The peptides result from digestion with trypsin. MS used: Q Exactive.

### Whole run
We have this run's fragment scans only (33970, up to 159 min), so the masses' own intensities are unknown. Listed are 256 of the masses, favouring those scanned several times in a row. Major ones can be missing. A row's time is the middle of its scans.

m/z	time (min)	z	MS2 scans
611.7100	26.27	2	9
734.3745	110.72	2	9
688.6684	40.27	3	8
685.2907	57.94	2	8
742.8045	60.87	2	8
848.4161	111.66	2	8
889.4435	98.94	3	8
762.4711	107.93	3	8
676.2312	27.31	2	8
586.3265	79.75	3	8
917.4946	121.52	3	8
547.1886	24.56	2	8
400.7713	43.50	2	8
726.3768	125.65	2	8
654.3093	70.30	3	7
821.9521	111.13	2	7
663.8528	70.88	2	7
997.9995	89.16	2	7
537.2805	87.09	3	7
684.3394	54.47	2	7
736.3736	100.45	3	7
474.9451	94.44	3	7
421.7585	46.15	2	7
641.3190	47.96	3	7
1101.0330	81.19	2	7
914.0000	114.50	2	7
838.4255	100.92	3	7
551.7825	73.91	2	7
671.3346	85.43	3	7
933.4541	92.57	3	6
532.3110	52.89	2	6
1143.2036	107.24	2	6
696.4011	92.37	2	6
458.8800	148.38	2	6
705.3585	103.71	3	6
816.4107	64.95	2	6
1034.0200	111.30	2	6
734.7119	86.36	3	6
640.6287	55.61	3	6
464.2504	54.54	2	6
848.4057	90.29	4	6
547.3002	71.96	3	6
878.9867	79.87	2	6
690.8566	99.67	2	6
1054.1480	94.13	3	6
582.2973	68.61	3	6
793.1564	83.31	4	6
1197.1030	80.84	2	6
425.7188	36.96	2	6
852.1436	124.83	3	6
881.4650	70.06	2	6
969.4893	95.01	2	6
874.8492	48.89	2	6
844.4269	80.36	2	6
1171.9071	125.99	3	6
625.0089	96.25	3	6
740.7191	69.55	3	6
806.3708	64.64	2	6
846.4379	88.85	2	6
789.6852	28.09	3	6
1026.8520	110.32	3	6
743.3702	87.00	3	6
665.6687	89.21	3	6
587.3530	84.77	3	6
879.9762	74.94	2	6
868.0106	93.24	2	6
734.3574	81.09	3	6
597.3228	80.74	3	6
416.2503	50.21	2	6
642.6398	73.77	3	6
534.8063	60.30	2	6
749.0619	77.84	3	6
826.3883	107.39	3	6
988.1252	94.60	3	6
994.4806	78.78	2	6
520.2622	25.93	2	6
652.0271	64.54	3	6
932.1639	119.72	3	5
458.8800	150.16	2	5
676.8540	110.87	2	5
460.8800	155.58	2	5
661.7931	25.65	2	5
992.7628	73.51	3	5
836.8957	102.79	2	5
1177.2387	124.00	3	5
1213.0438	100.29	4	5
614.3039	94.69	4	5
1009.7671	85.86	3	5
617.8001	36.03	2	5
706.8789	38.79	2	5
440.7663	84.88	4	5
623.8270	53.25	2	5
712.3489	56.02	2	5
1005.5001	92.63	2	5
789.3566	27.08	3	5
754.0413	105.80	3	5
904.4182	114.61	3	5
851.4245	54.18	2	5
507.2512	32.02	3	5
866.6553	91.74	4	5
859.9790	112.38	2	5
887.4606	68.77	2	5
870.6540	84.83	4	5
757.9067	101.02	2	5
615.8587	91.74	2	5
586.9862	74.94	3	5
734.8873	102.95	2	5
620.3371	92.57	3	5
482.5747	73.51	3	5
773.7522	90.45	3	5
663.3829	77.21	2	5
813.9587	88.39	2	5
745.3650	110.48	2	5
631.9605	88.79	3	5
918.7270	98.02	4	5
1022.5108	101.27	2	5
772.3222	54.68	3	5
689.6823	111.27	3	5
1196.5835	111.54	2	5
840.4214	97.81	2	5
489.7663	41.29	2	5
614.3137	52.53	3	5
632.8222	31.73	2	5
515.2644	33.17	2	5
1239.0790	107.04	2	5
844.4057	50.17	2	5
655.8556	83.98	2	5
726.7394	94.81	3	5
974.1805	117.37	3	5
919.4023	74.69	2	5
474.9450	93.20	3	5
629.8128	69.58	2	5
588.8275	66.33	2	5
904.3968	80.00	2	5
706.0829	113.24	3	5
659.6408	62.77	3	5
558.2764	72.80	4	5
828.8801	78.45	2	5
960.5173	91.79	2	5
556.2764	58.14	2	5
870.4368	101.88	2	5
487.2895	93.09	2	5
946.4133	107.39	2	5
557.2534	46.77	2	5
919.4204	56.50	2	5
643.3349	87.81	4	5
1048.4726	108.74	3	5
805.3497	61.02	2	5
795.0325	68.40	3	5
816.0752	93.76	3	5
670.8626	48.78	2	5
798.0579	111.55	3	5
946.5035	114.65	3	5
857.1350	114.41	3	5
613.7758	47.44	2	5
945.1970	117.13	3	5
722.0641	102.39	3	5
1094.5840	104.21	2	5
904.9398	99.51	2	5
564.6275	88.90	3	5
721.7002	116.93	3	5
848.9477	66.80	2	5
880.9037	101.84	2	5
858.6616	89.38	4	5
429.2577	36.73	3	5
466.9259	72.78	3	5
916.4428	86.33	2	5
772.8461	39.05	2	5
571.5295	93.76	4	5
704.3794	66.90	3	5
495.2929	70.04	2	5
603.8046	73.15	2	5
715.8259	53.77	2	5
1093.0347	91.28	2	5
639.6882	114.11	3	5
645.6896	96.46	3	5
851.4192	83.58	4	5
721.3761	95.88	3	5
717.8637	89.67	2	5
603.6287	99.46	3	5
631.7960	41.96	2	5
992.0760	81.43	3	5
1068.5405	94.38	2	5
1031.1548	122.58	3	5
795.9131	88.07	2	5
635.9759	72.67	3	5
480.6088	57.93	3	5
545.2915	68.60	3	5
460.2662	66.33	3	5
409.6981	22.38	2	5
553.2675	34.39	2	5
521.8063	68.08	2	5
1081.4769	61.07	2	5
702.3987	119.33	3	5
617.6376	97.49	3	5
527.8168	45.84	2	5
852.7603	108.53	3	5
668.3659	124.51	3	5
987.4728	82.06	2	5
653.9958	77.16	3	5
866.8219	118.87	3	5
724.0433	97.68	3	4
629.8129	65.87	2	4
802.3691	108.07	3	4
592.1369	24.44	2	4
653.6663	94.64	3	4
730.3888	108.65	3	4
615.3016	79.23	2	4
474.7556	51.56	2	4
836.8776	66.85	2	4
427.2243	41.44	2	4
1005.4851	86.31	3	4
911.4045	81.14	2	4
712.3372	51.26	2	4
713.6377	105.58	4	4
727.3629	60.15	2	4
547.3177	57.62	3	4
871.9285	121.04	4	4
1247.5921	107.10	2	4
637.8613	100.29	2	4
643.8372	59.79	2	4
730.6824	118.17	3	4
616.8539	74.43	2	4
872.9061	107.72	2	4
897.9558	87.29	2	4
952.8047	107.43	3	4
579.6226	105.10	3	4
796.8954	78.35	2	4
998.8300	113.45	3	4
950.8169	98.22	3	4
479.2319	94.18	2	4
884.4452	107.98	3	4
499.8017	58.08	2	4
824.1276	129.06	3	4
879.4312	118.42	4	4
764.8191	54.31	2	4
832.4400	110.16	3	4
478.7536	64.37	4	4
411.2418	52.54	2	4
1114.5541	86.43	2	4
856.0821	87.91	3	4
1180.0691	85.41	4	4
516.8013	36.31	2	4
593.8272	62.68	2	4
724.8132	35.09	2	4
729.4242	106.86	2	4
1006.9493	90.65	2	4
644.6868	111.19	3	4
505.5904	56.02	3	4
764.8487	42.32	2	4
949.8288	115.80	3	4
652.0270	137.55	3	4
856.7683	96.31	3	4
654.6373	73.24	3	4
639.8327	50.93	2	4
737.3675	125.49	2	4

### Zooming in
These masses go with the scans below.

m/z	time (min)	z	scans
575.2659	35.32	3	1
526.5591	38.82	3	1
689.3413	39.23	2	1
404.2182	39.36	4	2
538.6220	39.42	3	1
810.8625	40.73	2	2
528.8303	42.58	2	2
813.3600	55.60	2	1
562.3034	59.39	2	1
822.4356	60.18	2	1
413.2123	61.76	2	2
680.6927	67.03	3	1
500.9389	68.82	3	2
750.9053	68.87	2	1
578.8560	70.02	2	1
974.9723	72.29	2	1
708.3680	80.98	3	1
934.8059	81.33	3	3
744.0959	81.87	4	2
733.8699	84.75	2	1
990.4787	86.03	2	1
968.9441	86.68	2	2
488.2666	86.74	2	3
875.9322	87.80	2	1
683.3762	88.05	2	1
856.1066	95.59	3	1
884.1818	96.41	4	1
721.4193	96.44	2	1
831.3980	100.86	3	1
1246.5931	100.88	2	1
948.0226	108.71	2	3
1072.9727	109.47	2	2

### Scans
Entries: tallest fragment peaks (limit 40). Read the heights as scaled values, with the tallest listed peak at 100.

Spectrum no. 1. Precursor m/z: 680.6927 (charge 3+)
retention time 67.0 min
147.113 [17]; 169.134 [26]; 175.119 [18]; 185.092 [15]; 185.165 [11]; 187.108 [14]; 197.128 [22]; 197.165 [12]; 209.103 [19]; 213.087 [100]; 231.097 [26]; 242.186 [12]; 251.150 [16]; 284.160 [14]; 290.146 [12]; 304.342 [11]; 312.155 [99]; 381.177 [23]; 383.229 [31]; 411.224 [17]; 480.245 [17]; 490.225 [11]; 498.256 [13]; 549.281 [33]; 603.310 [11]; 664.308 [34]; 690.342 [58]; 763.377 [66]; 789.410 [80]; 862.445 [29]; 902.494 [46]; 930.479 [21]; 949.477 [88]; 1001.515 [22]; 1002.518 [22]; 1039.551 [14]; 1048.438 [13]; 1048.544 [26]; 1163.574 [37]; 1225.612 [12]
Candidates, best first:
1) KLTETEIDAHLVSIAERD (prob. 99%)
Matched peaks:
mz,ion
290.146,y2
490.225,y4
603.310,y5
690.342,y6
789.410,y7
902.494,y8
1039.551,y9
1225.612,y11
242.186,b2
930.479,b8
1001.515,b9
1002.518,b9 iso1

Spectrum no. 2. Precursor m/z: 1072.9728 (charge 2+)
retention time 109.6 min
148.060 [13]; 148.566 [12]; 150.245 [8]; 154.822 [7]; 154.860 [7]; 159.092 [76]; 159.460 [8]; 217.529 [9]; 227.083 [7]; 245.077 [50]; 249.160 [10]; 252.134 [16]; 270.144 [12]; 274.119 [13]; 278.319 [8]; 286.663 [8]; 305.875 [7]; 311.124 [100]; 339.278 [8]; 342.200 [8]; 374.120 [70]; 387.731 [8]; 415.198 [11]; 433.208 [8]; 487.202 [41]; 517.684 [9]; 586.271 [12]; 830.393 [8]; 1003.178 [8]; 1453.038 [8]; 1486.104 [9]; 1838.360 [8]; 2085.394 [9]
Candidates, best first:
1) DEELVDWEPATYSWIYE (prob. 90%)
Matched peaks:
mz,ion
148.060,y1
311.124,y2
245.077,b2
374.120,b3
487.202,b4
586.271,b5
252.134,int PAT-H2O
270.144,int PAT
274.119,int SW
342.200,int ELV
433.208,int PATY
159.092,imm(W)

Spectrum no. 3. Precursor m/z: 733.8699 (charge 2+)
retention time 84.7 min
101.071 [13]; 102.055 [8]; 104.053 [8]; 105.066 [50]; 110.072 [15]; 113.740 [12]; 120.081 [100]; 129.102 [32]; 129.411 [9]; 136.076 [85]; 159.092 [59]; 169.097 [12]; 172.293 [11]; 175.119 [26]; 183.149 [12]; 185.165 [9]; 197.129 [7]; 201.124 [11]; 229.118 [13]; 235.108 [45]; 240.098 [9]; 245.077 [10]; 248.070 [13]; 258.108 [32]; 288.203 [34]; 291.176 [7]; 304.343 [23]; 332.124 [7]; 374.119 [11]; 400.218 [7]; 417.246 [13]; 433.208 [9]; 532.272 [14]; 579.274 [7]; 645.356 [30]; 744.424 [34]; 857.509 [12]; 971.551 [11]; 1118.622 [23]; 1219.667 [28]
Candidates, best first:
1) SC[+57.0215]TFNLVIDEIR (prob. 99%)
Matched peaks:
mz,ion
175.119,y1
288.203,y2
417.246,y3
532.272,y4
645.356,y5
744.424,y6
857.509,y7
971.551,y8
1118.622,y9
1219.667,y10
248.070,b2
400.218,y3-NH3
102.055,imm(E)
120.081,imm(F)

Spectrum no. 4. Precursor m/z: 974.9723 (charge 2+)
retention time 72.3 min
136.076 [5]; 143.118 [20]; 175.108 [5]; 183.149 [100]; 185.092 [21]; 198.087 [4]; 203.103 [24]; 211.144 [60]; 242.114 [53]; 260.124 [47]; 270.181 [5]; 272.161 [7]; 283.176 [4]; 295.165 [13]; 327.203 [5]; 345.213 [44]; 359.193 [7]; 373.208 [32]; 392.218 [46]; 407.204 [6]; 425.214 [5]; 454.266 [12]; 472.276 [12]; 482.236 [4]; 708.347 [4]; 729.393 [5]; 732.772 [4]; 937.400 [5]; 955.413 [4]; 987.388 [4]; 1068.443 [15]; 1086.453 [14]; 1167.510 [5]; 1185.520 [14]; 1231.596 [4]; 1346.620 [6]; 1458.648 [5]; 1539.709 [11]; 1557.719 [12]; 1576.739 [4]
Candidates, best first:
1) TTGIVMDSGDGVSHTVPIY (prob. 99%)
Matched peaks:
mz,ion
295.165,y2
392.218,y3
729.393,y6
1231.596,y12
1346.620,y13
1576.739,y15
203.103,b2
260.124,b3
373.208,b4
472.276,b5
1458.648,b15
1557.719,b16
185.092,b2-H2O
242.114,b3-H2O
454.266,b5-H2O
1539.709,b16-H2O
175.108,a2
345.213,a4
183.149,int PI-CO
211.144,int PI
270.181,int GIV
272.161,int TGI
425.214,int VSHT
136.076,imm(Y)

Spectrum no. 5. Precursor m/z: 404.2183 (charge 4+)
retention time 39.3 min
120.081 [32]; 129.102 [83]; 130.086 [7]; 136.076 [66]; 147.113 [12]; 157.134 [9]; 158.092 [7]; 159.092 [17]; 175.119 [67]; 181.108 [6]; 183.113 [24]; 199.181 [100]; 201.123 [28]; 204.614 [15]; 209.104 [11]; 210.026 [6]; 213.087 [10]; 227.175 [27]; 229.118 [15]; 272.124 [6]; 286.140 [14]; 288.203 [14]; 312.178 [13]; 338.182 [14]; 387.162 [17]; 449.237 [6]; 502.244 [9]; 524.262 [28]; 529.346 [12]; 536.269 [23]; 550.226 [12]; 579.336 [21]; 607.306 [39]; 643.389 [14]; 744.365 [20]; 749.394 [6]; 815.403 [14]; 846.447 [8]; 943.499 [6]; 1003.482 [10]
Candidates, best first:
1) LLLDGVSTAHASHHR (prob. 99%)
Matched peaks:
mz,ion
175.119,y1
312.178,y2
449.237,y3
536.269,y4
607.306,y5
744.365,y6
815.403,y7
1003.482,y9
502.244,y9^2+
227.175,b2
158.092,y1-NH3
199.181,a2
272.124,int DGV
286.140,int LDG

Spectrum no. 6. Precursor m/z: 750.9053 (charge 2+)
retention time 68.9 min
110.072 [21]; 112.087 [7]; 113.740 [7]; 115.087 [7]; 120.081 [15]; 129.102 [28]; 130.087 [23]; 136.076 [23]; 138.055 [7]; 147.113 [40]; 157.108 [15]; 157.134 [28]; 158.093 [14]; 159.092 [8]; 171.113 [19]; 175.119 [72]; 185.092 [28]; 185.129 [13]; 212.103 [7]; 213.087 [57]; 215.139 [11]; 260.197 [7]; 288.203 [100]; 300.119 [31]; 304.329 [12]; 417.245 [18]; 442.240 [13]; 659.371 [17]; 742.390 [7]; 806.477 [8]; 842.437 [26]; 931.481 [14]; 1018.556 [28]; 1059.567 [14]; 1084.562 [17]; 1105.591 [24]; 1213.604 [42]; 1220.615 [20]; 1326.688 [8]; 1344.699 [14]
Candidates, best first:
1) RVGEIASELEELR (prob. 99%)
Matched peaks:
mz,ion
175.119,y1
288.203,y2
417.245,y3
659.371,y5
1059.567,y9
1344.699,y12
442.240,b4
842.437,b8
1084.562,b10
1213.604,b11
1326.688,b12
157.108,y1-H2O
158.093,y1-NH3
742.390,precursor-NH3^2+
157.134,int IA-CO
185.129,int IA
112.087,imm(R-NH3)

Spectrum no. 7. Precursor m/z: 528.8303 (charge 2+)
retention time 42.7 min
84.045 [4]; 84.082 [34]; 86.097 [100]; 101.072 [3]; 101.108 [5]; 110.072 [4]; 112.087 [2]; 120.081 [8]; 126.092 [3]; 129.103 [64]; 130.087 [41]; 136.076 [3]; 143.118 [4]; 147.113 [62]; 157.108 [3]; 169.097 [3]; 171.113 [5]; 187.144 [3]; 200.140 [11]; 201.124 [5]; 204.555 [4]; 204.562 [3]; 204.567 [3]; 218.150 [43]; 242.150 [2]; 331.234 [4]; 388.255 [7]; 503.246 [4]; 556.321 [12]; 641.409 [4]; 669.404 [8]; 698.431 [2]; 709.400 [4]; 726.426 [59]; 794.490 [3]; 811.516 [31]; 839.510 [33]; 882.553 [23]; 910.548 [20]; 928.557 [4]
Candidates, best first:
1) RLNTALGLAK (prob. 99%)
Matched peaks:
mz,ion
147.113,y1
218.150,y2
331.234,y3
388.255,y4
556.321,b5
669.404,b6
726.426,b7
839.510,b8
910.548,b9
129.103,y1-H2O
130.087,y1-NH3
200.140,y2-H2O
201.124,y2-NH3
709.400,b7-NH3
641.409,a6
698.431,a7
811.516,a8
882.553,a9
143.118,int LG-CO
171.113,int LG
242.150,int ALG
84.082,imm(K-NH3)
86.097,imm(L/I)
101.108,imm(K)
112.087,imm(R-NH3)

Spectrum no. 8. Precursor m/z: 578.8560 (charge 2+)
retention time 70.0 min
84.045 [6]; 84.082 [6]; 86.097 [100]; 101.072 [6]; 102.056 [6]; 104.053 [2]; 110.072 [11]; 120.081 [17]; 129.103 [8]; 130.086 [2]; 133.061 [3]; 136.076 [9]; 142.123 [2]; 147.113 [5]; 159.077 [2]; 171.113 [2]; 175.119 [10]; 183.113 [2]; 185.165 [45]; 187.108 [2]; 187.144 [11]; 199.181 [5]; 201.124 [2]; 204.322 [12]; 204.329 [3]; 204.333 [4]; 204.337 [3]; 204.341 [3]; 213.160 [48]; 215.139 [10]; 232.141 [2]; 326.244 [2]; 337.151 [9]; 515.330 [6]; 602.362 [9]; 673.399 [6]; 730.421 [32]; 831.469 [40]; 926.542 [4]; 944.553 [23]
Candidates, best first:
1) VLITGASGLLGR (prob. 99%)
Matched peaks:
mz,ion
175.119,y1
232.141,y2
515.330,y5
602.362,y6
673.399,y7
730.421,y8
831.469,y9
944.553,y10
213.160,b2
326.244,b3
926.542,y10-H2O
185.165,a2
159.077,int TG
171.113,int GL
187.144,int IT-CO
215.139,int IT
86.097,imm(L/I)

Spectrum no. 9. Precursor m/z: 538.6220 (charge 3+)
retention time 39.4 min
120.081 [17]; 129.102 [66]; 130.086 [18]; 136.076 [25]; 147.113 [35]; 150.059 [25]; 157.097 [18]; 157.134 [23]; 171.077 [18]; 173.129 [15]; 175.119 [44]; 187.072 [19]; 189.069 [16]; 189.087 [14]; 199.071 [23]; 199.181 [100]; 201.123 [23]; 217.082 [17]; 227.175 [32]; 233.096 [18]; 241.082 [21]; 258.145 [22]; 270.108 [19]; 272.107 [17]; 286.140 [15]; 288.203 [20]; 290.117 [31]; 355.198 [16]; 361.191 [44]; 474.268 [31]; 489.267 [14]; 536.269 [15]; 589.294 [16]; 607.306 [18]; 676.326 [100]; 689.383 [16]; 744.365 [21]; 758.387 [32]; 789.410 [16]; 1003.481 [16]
The same neutral mass as scan 5, at another charge and at about the same time. Recurring here: scan 5's b2, y1, y4, y5, y6 and y9.
Candidates, best first:
1) LLLDGVSTAHASHHR (prob. 90%)
Matched peaks:
mz,ion
175.119,y1
536.269,y4
607.306,y5
744.365,y6
1003.481,y9
227.175,b2
589.294,y5-H2O
199.181,a2
286.140,int LDG

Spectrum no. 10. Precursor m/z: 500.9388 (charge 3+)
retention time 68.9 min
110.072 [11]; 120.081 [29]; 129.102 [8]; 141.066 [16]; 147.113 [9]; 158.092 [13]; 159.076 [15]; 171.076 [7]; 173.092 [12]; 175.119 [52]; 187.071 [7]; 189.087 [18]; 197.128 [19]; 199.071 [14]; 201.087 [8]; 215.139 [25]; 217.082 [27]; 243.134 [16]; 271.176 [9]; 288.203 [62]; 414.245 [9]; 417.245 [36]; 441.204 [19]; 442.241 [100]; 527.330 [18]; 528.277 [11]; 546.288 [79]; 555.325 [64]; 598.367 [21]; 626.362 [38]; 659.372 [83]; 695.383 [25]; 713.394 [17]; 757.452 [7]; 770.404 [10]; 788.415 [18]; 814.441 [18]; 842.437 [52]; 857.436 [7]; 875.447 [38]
Same neutral mass as scan 6, in a different charge state and at about the same time. Shared peaks include that scan's b4, b8, y1, y2, y3 and y5.
Candidates, best first:
1) RVGEIASELEELR (prob. 99%)
Matched peaks:
mz,ion
175.119,y1
288.203,y2
417.245,y3
546.288,y4
659.372,y5
788.415,y6
875.447,y7
442.241,b4
555.325,b5
626.362,b6
713.394,b7
842.437,b8
158.092,y1-NH3
271.176,y2-NH3
528.277,y4-H2O
770.404,y6-H2O
857.436,y7-H2O
120.081,b2-NH3^2+
695.383,b7-H2O
414.245,a4
527.330,a5
598.367,a6
814.441,a8
141.066,int AS-H2O
159.076,int AS
187.071,int GE
189.087,int SE-CO
199.071,int SE-H2O
215.139,int EI-CO
217.082,int SE
243.134,int EI

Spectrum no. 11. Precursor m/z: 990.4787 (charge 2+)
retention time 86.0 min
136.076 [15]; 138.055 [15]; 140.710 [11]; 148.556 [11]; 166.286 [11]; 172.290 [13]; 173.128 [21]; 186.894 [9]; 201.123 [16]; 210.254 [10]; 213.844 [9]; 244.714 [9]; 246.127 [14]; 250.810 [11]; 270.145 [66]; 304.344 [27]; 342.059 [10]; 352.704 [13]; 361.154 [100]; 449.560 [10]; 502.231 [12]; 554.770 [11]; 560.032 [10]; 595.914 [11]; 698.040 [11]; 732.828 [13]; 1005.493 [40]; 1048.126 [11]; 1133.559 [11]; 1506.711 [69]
Candidates, best first:
1) SLC[+57.0215]IPFEQPMEITADTK (prob. 90%)
Matched peaks:
mz,ion
1005.493,y9
1133.559,y10
1506.711,y13
201.123,b2
361.154,b3
173.128,a2
502.231,int PFEQ

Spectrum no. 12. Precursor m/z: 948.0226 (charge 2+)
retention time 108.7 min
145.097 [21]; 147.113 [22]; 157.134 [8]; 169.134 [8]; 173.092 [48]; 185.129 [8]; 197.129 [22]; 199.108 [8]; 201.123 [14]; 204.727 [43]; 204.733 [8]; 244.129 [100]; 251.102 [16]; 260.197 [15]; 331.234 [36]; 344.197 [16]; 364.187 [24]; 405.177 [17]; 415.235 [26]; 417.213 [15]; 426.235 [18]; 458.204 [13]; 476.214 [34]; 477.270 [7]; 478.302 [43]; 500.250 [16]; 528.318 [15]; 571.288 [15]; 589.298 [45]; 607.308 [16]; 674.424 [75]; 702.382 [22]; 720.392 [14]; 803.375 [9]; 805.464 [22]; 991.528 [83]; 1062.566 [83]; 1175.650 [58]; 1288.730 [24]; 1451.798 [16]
Candidates, best first:
1) TAALSYLIAGEMPVFALK (prob. 99%)
Matched peaks:
mz,ion
147.113,y1
260.197,y2
331.234,y3
478.302,y4
674.424,y6
805.464,y7
991.528,y9
1062.566,y10
1175.650,y11
1288.730,y12
1451.798,y13
173.092,b2
244.129,b3
607.308,b6
720.392,b7
426.235,b5-H2O
589.298,b6-H2O
702.382,b7-H2O
145.097,a2
157.134,int AL-CO
169.134,int PV-CO
185.129,int AL
197.129,int PV
201.123,int LS
251.102,int SY
344.197,int PVF
364.187,int LSY
415.235,int PVFA
477.270,int LSYL
528.318,int PVFAL

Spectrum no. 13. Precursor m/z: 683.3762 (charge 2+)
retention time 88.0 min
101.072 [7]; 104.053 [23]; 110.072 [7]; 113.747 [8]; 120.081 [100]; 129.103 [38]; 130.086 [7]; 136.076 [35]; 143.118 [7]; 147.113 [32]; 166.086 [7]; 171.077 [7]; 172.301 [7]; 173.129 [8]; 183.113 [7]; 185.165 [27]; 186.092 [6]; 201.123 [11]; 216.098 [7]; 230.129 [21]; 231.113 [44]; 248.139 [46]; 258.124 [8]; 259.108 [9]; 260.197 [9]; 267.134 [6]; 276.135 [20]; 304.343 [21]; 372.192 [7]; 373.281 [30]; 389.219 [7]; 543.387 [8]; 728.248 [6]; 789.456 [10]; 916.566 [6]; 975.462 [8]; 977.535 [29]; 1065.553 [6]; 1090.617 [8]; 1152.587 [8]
Candidates, best first:
1) QFLSTMDAVLLK (prob. 99%)
Matched peaks:
mz,ion
147.113,y1
260.197,y2
373.281,y3
543.387,y5
789.456,y7
977.535,y9
1090.617,y10
276.135,b2
389.219,b3
129.103,y1-H2O
130.086,y1-NH3
258.124,b2-H2O
259.108,b2-NH3
372.192,b3-NH3
975.462,b9-H2O
101.072,a1
248.139,a2
173.129,int LS-CO
183.113,int LS-H2O
201.123,int LS
104.053,imm(M)
120.081,imm(F)

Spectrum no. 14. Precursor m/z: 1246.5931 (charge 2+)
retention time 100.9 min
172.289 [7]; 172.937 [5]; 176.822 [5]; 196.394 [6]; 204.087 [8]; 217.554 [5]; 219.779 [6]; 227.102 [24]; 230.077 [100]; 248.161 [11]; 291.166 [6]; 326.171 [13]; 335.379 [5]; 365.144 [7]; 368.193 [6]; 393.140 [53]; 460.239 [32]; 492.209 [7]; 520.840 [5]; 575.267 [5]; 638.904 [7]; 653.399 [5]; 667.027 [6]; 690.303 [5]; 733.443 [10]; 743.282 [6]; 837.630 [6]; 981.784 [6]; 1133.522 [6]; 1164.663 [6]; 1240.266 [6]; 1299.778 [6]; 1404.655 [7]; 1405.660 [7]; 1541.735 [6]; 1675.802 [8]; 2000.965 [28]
Candidates, best first:
1) DNYVPEVSAIELDMIEVDPDTK (prob. 90%)
Matched peaks:
mz,ion
248.161,y2
460.239,y4
575.267,y5
1404.655,y12
1675.802,y15
2000.965,y18
230.077,b2
393.140,b3
492.209,b4
365.144,a3
227.102,int PE
326.171,int VPE
1405.660,y12 iso1

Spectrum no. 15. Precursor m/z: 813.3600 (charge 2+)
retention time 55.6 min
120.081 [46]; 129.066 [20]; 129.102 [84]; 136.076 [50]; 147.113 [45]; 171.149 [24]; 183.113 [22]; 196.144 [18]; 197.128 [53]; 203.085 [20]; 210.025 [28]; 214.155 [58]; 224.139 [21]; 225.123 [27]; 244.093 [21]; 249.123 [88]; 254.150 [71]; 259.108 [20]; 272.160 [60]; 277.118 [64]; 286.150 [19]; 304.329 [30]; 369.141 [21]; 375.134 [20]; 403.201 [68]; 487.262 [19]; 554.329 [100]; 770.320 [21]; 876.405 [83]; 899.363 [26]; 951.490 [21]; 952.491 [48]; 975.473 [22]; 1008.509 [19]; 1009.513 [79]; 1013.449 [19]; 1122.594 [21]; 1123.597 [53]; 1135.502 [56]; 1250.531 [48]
Candidates, best first:
1) EFVDC[+57.0215]VTDEEVQR (prob. 90%)
Matched peaks:
mz,ion
876.405,y7
975.473,y8
1135.502,y9
1250.531,y10
277.118,b2
286.150,y2-NH3
259.108,b2-H2O
249.123,a2
375.134,int VDC[+57.0215]
120.081,imm(F)

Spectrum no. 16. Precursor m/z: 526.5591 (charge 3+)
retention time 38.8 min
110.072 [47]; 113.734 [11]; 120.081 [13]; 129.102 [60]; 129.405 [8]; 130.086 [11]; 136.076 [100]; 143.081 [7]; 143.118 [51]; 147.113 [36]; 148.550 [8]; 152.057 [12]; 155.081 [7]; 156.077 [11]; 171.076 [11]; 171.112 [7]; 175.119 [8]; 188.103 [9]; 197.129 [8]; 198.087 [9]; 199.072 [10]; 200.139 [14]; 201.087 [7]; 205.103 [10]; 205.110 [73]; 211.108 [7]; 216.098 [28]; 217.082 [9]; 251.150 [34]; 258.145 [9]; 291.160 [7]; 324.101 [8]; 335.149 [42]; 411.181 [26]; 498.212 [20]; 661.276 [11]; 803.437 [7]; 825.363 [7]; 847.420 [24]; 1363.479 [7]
Candidates, best first:
1) LHC[+57.0215]YQTNYYC[+57.0215]R (prob. 95%)
Matched peaks:
mz,ion
175.119,y1
335.149,y2
498.212,y3
661.276,y4
251.150,b2
411.181,b3
110.072,imm(H)
136.076,imm(Y)

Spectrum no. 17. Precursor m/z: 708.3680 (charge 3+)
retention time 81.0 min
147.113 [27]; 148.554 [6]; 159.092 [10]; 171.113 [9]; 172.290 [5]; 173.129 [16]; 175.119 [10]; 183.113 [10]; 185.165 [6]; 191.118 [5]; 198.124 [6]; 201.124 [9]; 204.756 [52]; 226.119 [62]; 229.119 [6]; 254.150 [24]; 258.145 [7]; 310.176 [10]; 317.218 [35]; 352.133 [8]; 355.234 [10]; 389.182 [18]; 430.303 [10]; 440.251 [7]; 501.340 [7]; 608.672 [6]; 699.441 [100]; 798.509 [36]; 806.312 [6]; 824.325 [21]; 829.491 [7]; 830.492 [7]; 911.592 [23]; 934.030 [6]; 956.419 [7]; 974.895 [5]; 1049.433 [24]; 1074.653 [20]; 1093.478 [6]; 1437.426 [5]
Candidates, best first:
1) M[+15.9949]GFAGNTEPQYIVPTAIGIK (prob. 99%)
Matched peaks:
mz,ion
147.113,y1
317.218,y3
430.303,y4
501.340,y5
699.441,y7
798.509,y8
911.592,y9
1074.653,y10
352.133,b3
824.325,b8
1049.433,b10
806.312,b8-H2O
171.113,int IG
198.124,int PQ-CO
226.119,int PQ
355.234,int AIGI
389.182,int PQY
440.251,int PTAIG

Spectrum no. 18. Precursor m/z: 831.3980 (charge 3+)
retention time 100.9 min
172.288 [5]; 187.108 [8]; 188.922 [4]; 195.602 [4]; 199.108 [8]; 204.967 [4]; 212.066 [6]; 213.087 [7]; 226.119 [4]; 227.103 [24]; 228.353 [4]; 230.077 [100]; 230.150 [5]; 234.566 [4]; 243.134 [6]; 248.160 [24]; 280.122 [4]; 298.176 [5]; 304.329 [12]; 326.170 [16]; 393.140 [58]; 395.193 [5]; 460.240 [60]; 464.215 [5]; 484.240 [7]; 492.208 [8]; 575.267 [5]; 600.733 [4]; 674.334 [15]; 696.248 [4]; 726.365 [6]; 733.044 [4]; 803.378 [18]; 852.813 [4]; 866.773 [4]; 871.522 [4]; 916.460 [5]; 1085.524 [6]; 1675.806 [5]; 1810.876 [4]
Same neutral mass as scan 14, at another charge and at about the same time. Recurring here: that scan's b2, b3, b4, y2, y4, y5 and y15.
Candidates, best first:
1) DNYVPEVSAIELDMIEVDPDTK (prob. 90%)
Matched peaks:
mz,ion
248.160,y2
460.240,y4
575.267,y5
674.334,y6
803.378,y7
916.460,y8
1675.806,y15
230.077,b2
393.140,b3
492.208,b4
230.150,y2-H2O
212.066,b2-H2O
464.215,a4
187.108,int VS
199.108,int PE-CO
213.087,int DP
227.103,int PE
243.134,int IE
326.170,int VPE
484.240,int PEVSA

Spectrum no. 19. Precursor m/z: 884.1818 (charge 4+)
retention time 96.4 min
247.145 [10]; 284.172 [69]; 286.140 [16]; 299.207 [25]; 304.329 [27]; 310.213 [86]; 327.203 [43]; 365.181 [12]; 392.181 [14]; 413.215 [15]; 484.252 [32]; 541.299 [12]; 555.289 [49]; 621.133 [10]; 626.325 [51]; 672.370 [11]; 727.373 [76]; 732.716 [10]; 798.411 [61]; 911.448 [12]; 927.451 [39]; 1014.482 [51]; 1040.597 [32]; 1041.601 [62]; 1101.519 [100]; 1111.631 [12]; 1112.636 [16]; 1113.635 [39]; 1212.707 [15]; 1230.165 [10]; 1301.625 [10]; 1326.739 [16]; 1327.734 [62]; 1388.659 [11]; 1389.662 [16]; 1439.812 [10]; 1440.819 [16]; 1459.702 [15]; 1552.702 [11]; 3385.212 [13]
Candidates, best first:
1) EGVPLVYESFNWNHGVFVASSLSSEATAAAEHK (prob. 90%)
Matched peaks:
mz,ion
284.172,y2
413.215,y3
484.252,y4
555.289,y5
626.325,y6
727.373,y7
798.411,y8
927.451,y9
1014.482,y10
1101.519,y11
1301.625,y13
1388.659,y14
1459.702,y15
286.140,b3
365.181,b4-H2O
247.145,int VF
310.213,int VPL
392.181,int VYE
1389.662,y14 iso1

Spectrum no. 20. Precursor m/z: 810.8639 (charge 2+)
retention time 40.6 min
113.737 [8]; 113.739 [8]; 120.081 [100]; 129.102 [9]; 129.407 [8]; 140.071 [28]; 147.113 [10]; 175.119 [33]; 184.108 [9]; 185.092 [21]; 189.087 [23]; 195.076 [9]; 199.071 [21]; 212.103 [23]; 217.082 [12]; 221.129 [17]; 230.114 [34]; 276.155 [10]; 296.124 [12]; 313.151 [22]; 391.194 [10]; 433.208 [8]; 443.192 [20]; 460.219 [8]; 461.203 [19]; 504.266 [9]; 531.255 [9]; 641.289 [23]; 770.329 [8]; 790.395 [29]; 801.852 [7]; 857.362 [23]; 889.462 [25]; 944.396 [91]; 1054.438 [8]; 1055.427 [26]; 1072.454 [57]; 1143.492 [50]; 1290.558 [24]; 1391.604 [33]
Candidates, best first:
1) QTTFAQSSESYSER (prob. 99%)
Matched peaks:
mz,ion
175.119,y1
391.194,y3
641.289,y5
770.329,y6
857.362,y7
944.396,y8
1072.454,y9
1143.492,y10
1290.558,y11
1391.604,y12
230.114,b2
1054.438,y9-H2O
1055.427,y9-NH3
212.103,b2-H2O
313.151,b3-H2O
460.219,b4-H2O
461.203,b4-NH3
531.255,b5-H2O
801.852,precursor-H2O^2+
189.087,int SE-CO
199.071,int SE-H2O
217.082,int SE
120.081,imm(F)

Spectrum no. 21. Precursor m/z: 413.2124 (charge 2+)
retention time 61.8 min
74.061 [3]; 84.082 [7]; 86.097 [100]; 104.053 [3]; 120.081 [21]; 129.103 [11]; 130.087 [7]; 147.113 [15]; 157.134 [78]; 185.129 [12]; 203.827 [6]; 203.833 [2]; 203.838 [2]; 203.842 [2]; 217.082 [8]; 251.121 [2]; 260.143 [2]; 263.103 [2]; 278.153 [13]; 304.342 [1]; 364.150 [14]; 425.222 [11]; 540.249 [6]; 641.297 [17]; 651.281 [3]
Candidates, best first:
1) ALTDFMK (prob. 99%)
Matched peaks:
mz,ion
147.113,y1
278.153,y2
425.222,y3
540.249,y4
641.297,y5
185.129,b2
129.103,y1-H2O
130.087,y1-NH3
260.143,y2-H2O
157.134,a2
217.082,int TD
263.103,int DF
364.150,int TDF
74.061,imm(T)
84.082,imm(K-NH3)
86.097,imm(L/I)
104.053,imm(M)
120.081,imm(F)

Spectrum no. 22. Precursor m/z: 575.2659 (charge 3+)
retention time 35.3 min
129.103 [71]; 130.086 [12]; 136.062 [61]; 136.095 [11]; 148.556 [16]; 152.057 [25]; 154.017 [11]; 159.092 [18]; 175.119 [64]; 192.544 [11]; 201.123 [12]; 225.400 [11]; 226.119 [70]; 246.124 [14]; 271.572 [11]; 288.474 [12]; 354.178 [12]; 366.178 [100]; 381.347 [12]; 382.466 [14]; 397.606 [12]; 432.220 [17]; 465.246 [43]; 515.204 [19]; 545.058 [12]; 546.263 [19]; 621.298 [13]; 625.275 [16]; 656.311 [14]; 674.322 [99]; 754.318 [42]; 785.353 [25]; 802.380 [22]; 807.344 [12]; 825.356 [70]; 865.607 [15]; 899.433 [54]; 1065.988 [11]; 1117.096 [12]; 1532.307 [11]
Candidates, best first:
1) DLHVC[+57.0215]EAPQQNQER (prob. 99%)
Matched peaks:
mz,ion
175.119,y1
432.220,y3
546.263,y4
674.322,y5
802.380,y6
899.433,y7
366.178,b3
465.246,b4
625.275,b5
754.318,b6
825.356,b7
656.311,y5-H2O
785.353,y6-NH3
807.344,b7-H2O
201.123,a2
226.119,int PQ
354.178,int PQQ

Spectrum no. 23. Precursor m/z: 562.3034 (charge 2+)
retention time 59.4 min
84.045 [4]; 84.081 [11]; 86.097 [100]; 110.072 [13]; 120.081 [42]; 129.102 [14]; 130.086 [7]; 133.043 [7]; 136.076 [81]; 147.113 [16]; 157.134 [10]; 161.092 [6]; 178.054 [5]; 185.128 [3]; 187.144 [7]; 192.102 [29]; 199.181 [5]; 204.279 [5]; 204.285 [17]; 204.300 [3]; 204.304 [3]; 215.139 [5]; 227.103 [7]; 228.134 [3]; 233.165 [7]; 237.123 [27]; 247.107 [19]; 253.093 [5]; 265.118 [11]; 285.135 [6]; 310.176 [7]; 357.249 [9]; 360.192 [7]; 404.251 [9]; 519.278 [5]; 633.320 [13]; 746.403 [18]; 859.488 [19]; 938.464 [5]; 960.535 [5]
Candidates, best first:
1) YTLLNDGSLK (prob. 99%)
Matched peaks:
mz,ion
147.113,y1
404.251,y4
519.278,y5
633.320,y6
746.403,y7
859.488,y8
960.535,y9
265.118,b2
129.102,y1-H2O
130.086,y1-NH3
247.107,b2-H2O
360.192,b3-H2O
237.123,a2
187.144,int TL-CO
215.139,int TL
228.134,int LN
84.081,imm(K-NH3)
86.097,imm(L/I)
136.076,imm(Y)

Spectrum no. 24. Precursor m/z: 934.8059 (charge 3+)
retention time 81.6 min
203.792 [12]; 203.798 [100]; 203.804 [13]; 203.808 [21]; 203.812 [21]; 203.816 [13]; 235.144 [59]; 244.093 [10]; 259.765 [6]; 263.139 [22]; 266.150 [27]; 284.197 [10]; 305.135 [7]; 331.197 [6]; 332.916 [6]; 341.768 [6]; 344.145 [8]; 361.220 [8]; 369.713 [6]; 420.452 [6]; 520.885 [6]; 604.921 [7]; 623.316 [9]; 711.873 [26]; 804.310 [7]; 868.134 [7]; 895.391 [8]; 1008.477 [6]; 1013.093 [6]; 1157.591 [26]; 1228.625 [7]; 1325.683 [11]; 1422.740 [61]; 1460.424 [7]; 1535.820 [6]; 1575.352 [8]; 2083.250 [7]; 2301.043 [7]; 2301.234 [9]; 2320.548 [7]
Candidates, best first:
1) YVENEDYAGIIIPPAPPKPDFDVSR (prob. 90%)
Matched peaks:
mz,ion
361.220,y3
623.316,y5
1157.591,y10
1228.625,y11
1325.683,y12
1422.740,y13
711.873,y13^2+
1535.820,y14
263.139,b2
235.144,a2
266.150,int PPA
284.197,int GII

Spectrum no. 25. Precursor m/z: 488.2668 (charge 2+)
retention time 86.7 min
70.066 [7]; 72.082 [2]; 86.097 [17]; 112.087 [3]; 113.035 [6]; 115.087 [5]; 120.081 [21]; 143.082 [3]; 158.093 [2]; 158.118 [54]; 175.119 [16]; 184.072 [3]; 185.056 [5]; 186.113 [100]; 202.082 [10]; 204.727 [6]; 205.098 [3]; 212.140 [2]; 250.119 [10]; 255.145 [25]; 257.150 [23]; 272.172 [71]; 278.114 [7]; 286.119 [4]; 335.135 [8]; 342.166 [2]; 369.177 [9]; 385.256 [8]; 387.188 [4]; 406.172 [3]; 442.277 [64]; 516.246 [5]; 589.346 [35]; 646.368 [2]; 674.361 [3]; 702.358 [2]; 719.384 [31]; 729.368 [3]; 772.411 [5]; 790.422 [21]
Candidates, best first:
1) VETGGFIPR (prob. 95%)
Matched peaks:
mz,ion
175.119,y1
272.172,y2
385.256,y3
589.346,y5
646.368,y6
387.188,b4
158.093,y1-NH3
255.145,y2-NH3
369.177,b4-H2O
70.066,imm(P)
72.082,imm(V)
86.097,imm(L/I)
112.087,imm(R-NH3)
120.081,imm(F)

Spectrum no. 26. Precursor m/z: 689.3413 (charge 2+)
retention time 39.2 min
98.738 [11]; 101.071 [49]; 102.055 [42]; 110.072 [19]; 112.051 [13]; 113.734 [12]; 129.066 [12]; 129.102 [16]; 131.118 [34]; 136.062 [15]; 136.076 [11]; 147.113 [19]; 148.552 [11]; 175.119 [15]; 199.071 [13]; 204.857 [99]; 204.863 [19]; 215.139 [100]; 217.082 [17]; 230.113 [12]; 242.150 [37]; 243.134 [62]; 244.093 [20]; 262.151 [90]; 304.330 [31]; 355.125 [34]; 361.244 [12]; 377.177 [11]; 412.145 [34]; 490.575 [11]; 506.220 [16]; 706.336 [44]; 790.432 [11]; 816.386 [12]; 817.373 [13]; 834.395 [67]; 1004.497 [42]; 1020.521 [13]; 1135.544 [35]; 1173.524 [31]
Candidates, best first:
1) LEDTEQETATLK (prob. 85%)
Matched peaks:
mz,ion
147.113,y1
361.244,y3
790.432,y7
1020.521,y9
1135.544,y10
243.134,b2
129.102,y1-H2O
215.139,a2
101.071,imm(Q)
102.055,imm(E)

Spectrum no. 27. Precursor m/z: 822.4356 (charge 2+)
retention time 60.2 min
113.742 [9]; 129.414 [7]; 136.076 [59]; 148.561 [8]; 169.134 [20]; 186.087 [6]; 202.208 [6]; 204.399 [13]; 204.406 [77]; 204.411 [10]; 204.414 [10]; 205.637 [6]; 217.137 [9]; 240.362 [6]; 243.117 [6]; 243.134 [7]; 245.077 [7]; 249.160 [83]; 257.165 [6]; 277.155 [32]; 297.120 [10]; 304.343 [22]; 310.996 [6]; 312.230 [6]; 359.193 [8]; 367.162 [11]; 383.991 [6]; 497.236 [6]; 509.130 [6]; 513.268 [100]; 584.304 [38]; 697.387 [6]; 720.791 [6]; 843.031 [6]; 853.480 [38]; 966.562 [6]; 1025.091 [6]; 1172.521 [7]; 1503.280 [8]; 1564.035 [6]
Candidates, best first:
1) YIEGQSIGVIAPGPDK (prob. 90%)
Matched peaks:
mz,ion
359.193,y3
513.268,y5
584.304,y6
697.387,y7
853.480,y9
966.562,y10
277.155,b2
249.160,a2
186.087,int GQ
243.134,int IE
367.162,int PGPD
136.076,imm(Y)

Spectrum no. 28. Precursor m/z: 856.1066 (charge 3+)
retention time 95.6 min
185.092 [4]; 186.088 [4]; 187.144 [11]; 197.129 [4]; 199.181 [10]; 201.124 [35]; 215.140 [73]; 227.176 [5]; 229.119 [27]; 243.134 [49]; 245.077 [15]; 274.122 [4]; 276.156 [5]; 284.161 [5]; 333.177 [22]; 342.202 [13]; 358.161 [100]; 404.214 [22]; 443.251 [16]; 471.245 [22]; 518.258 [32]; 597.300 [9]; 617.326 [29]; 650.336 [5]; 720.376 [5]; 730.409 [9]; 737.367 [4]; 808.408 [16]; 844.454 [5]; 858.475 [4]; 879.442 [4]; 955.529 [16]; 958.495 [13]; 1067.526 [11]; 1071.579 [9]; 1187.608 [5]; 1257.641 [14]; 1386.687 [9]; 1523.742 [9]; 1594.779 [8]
Candidates, best first:
1) IEDLLSTLSAHEADLNNLVNAGEK (prob. 99%)
Matched peaks:
mz,ion
276.156,y2
333.177,y3
404.214,y4
518.258,y5
617.326,y6
730.409,y7
844.454,y8
958.495,y9
1071.579,y10
1257.641,y12
1386.687,y13
1523.742,y14
1594.779,y15
243.134,b2
358.161,b3
471.245,b4
215.140,a2
443.251,a4
186.088,int NA
199.181,int LL-CO
201.124,int LS
227.176,int LL
229.119,int DL
245.077,int ED
342.202,int DLL

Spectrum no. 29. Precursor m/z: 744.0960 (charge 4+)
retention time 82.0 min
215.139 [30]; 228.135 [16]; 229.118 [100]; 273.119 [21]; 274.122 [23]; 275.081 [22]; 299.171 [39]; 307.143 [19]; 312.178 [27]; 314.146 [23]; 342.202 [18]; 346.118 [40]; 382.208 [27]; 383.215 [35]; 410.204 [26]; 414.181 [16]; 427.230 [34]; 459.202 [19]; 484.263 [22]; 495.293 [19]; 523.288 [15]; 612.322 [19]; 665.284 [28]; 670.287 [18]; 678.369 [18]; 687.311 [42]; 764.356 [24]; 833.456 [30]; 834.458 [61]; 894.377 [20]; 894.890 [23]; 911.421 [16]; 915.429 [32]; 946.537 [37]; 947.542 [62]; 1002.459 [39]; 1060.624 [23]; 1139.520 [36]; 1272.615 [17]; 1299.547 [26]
Candidates, best first:
1) VELC[+57.0215]NAINSALFNDLC[+57.0215]HSSSEQTAHR (prob. 90%)
Matched peaks:
mz,ion
312.178,y2
383.215,y3
484.263,y4
612.322,y5
915.429,y8
1002.459,y9
1139.520,y10
1299.547,y11
894.890,y15^2+
229.118,b2
342.202,b3
687.311,b6
670.287,b6-NH3
273.119,int NSA
299.171,int NAI
346.118,int C[+57.0215]NA
459.202,int LC[+57.0215]NA

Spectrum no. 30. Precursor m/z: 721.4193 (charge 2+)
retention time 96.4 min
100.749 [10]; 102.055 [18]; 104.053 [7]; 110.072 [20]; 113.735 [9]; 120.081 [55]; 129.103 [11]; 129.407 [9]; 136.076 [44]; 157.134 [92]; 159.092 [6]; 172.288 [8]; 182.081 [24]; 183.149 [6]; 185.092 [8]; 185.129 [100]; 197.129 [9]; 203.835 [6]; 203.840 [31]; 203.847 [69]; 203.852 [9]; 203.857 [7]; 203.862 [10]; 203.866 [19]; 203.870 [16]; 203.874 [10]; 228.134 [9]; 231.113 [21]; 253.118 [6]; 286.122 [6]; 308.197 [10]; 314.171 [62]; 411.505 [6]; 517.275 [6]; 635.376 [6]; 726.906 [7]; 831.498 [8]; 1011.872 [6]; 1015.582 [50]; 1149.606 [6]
Candidates, best first:
1) AIEIPSPVLLDFK (prob. 75%)
Matched peaks:
mz,ion
635.376,y5
831.498,y7
1015.582,y9
185.129,b2
314.171,b3
129.103,y1-H2O
157.134,a2
185.092,int PS
197.129,int PV
102.055,imm(E)
120.081,imm(F)

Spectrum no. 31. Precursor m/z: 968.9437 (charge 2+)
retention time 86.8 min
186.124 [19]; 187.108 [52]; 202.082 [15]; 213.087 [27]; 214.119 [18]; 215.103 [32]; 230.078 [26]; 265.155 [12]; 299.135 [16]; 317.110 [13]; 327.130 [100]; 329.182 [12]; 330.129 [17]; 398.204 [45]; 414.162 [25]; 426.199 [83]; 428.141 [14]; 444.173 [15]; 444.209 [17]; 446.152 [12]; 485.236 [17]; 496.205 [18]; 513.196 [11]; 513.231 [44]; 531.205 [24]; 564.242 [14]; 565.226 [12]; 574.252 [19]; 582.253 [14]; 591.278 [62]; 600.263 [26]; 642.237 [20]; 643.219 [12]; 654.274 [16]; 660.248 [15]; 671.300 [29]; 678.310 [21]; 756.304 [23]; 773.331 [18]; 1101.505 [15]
Candidates, best first:
1) DVDNSELSQIASSPDNVF (prob. 99%)
Matched peaks:
mz,ion
265.155,y2
591.278,y5
678.310,y6
215.103,b2
330.129,b3
444.173,b4
531.205,b5
660.248,b6
773.331,b7
1101.505,b10
574.252,y5-NH3
513.196,b5-H2O
642.237,b6-H2O
643.219,b6-NH3
756.304,b7-NH3
187.108,a2
317.110,int DNS
327.130,int PDN
329.182,int LSQ
414.162,int SPDN
426.199,int PDNV
444.209,int NSEL
446.152,int DNSE

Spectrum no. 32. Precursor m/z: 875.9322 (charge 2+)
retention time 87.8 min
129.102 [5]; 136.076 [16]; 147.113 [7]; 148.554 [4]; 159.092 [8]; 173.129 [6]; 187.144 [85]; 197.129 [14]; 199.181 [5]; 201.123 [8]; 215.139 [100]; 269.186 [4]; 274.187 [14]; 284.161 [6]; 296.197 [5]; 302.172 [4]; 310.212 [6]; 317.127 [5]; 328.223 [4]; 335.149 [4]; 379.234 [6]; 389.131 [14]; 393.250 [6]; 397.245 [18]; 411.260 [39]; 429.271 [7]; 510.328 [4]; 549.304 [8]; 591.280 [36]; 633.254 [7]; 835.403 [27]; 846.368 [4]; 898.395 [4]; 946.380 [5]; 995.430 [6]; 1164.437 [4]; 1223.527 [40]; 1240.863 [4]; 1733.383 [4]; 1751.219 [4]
Candidates, best first:
1) TLITVPMC[+57.0215]PFPTDMK (prob. 99%)
Matched peaks:
mz,ion
147.113,y1
591.280,y5
835.403,y7
995.430,y8
1223.527,y10
215.139,b2
328.223,b3
429.271,b4
129.102,y1-H2O
197.129,b2-H2O
310.212,b3-H2O
411.260,b4-H2O
510.328,b5-H2O
187.144,a2
173.129,int TV-CO
201.123,int TV
389.131,int PMC[+57.0215]
633.254,int PMC[+57.0215]PF

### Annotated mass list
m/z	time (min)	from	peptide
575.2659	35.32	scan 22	DLHVC[+57.0215]EAPQQNQER
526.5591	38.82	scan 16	LHC[+57.0215]YQTNYYC[+57.0215]R
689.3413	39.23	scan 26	LEDTEQETATLK
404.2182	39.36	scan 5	LLLDGVSTAHASHHR
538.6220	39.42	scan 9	LLLDGVSTAHASHHR
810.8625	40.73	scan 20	QTTFAQSSESYSER
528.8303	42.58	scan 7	RLNTALGLAK
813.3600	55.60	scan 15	EFVDC[+57.0215]VTDEEVQR
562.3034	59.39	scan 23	YTLLNDGSLK
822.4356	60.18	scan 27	YIEGQSIGVIAPGPDK
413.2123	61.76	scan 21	ALTDFMK
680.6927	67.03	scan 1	KLTETEIDAHLVSIAERD
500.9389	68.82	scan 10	RVGEIASELEELR
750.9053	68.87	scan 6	RVGEIASELEELR
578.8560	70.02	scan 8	VLITGASGLLGR
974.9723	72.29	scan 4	TTGIVMDSGDGVSHTVPIY
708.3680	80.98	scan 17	M[+15.9949]GFAGNTEPQYIVPTAIGIK
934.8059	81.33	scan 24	YVENEDYAGIIIPPAPPKPDFDVSR
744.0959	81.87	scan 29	VELC[+57.0215]NAINSALFNDLC[+57.0215]HSSSEQTAHR
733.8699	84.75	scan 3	SC[+57.0215]TFNLVIDEIR
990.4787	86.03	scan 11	SLC[+57.0215]IPFEQPMEITADTK
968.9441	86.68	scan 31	DVDNSELSQIASSPDNVF
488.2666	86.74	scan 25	VETGGFIPR
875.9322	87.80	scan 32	TLITVPMC[+57.0215]PFPTDMK
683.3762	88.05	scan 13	QFLSTMDAVLLK
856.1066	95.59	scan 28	IEDLLSTLSAHEADLNNLVNAGEK
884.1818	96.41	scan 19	EGVPLVYESFNWNHGVFVASSLSSEATAAAEHK
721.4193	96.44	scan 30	AIEIPSPVLLDFK (uncertain)
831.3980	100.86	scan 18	DNYVPEVSAIELDMIEVDPDTK
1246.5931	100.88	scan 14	DNYVPEVSAIELDMIEVDPDTK
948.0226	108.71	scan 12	TAALSYLIAGEMPVFALK
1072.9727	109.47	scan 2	DEELVDWEPATYSWIYE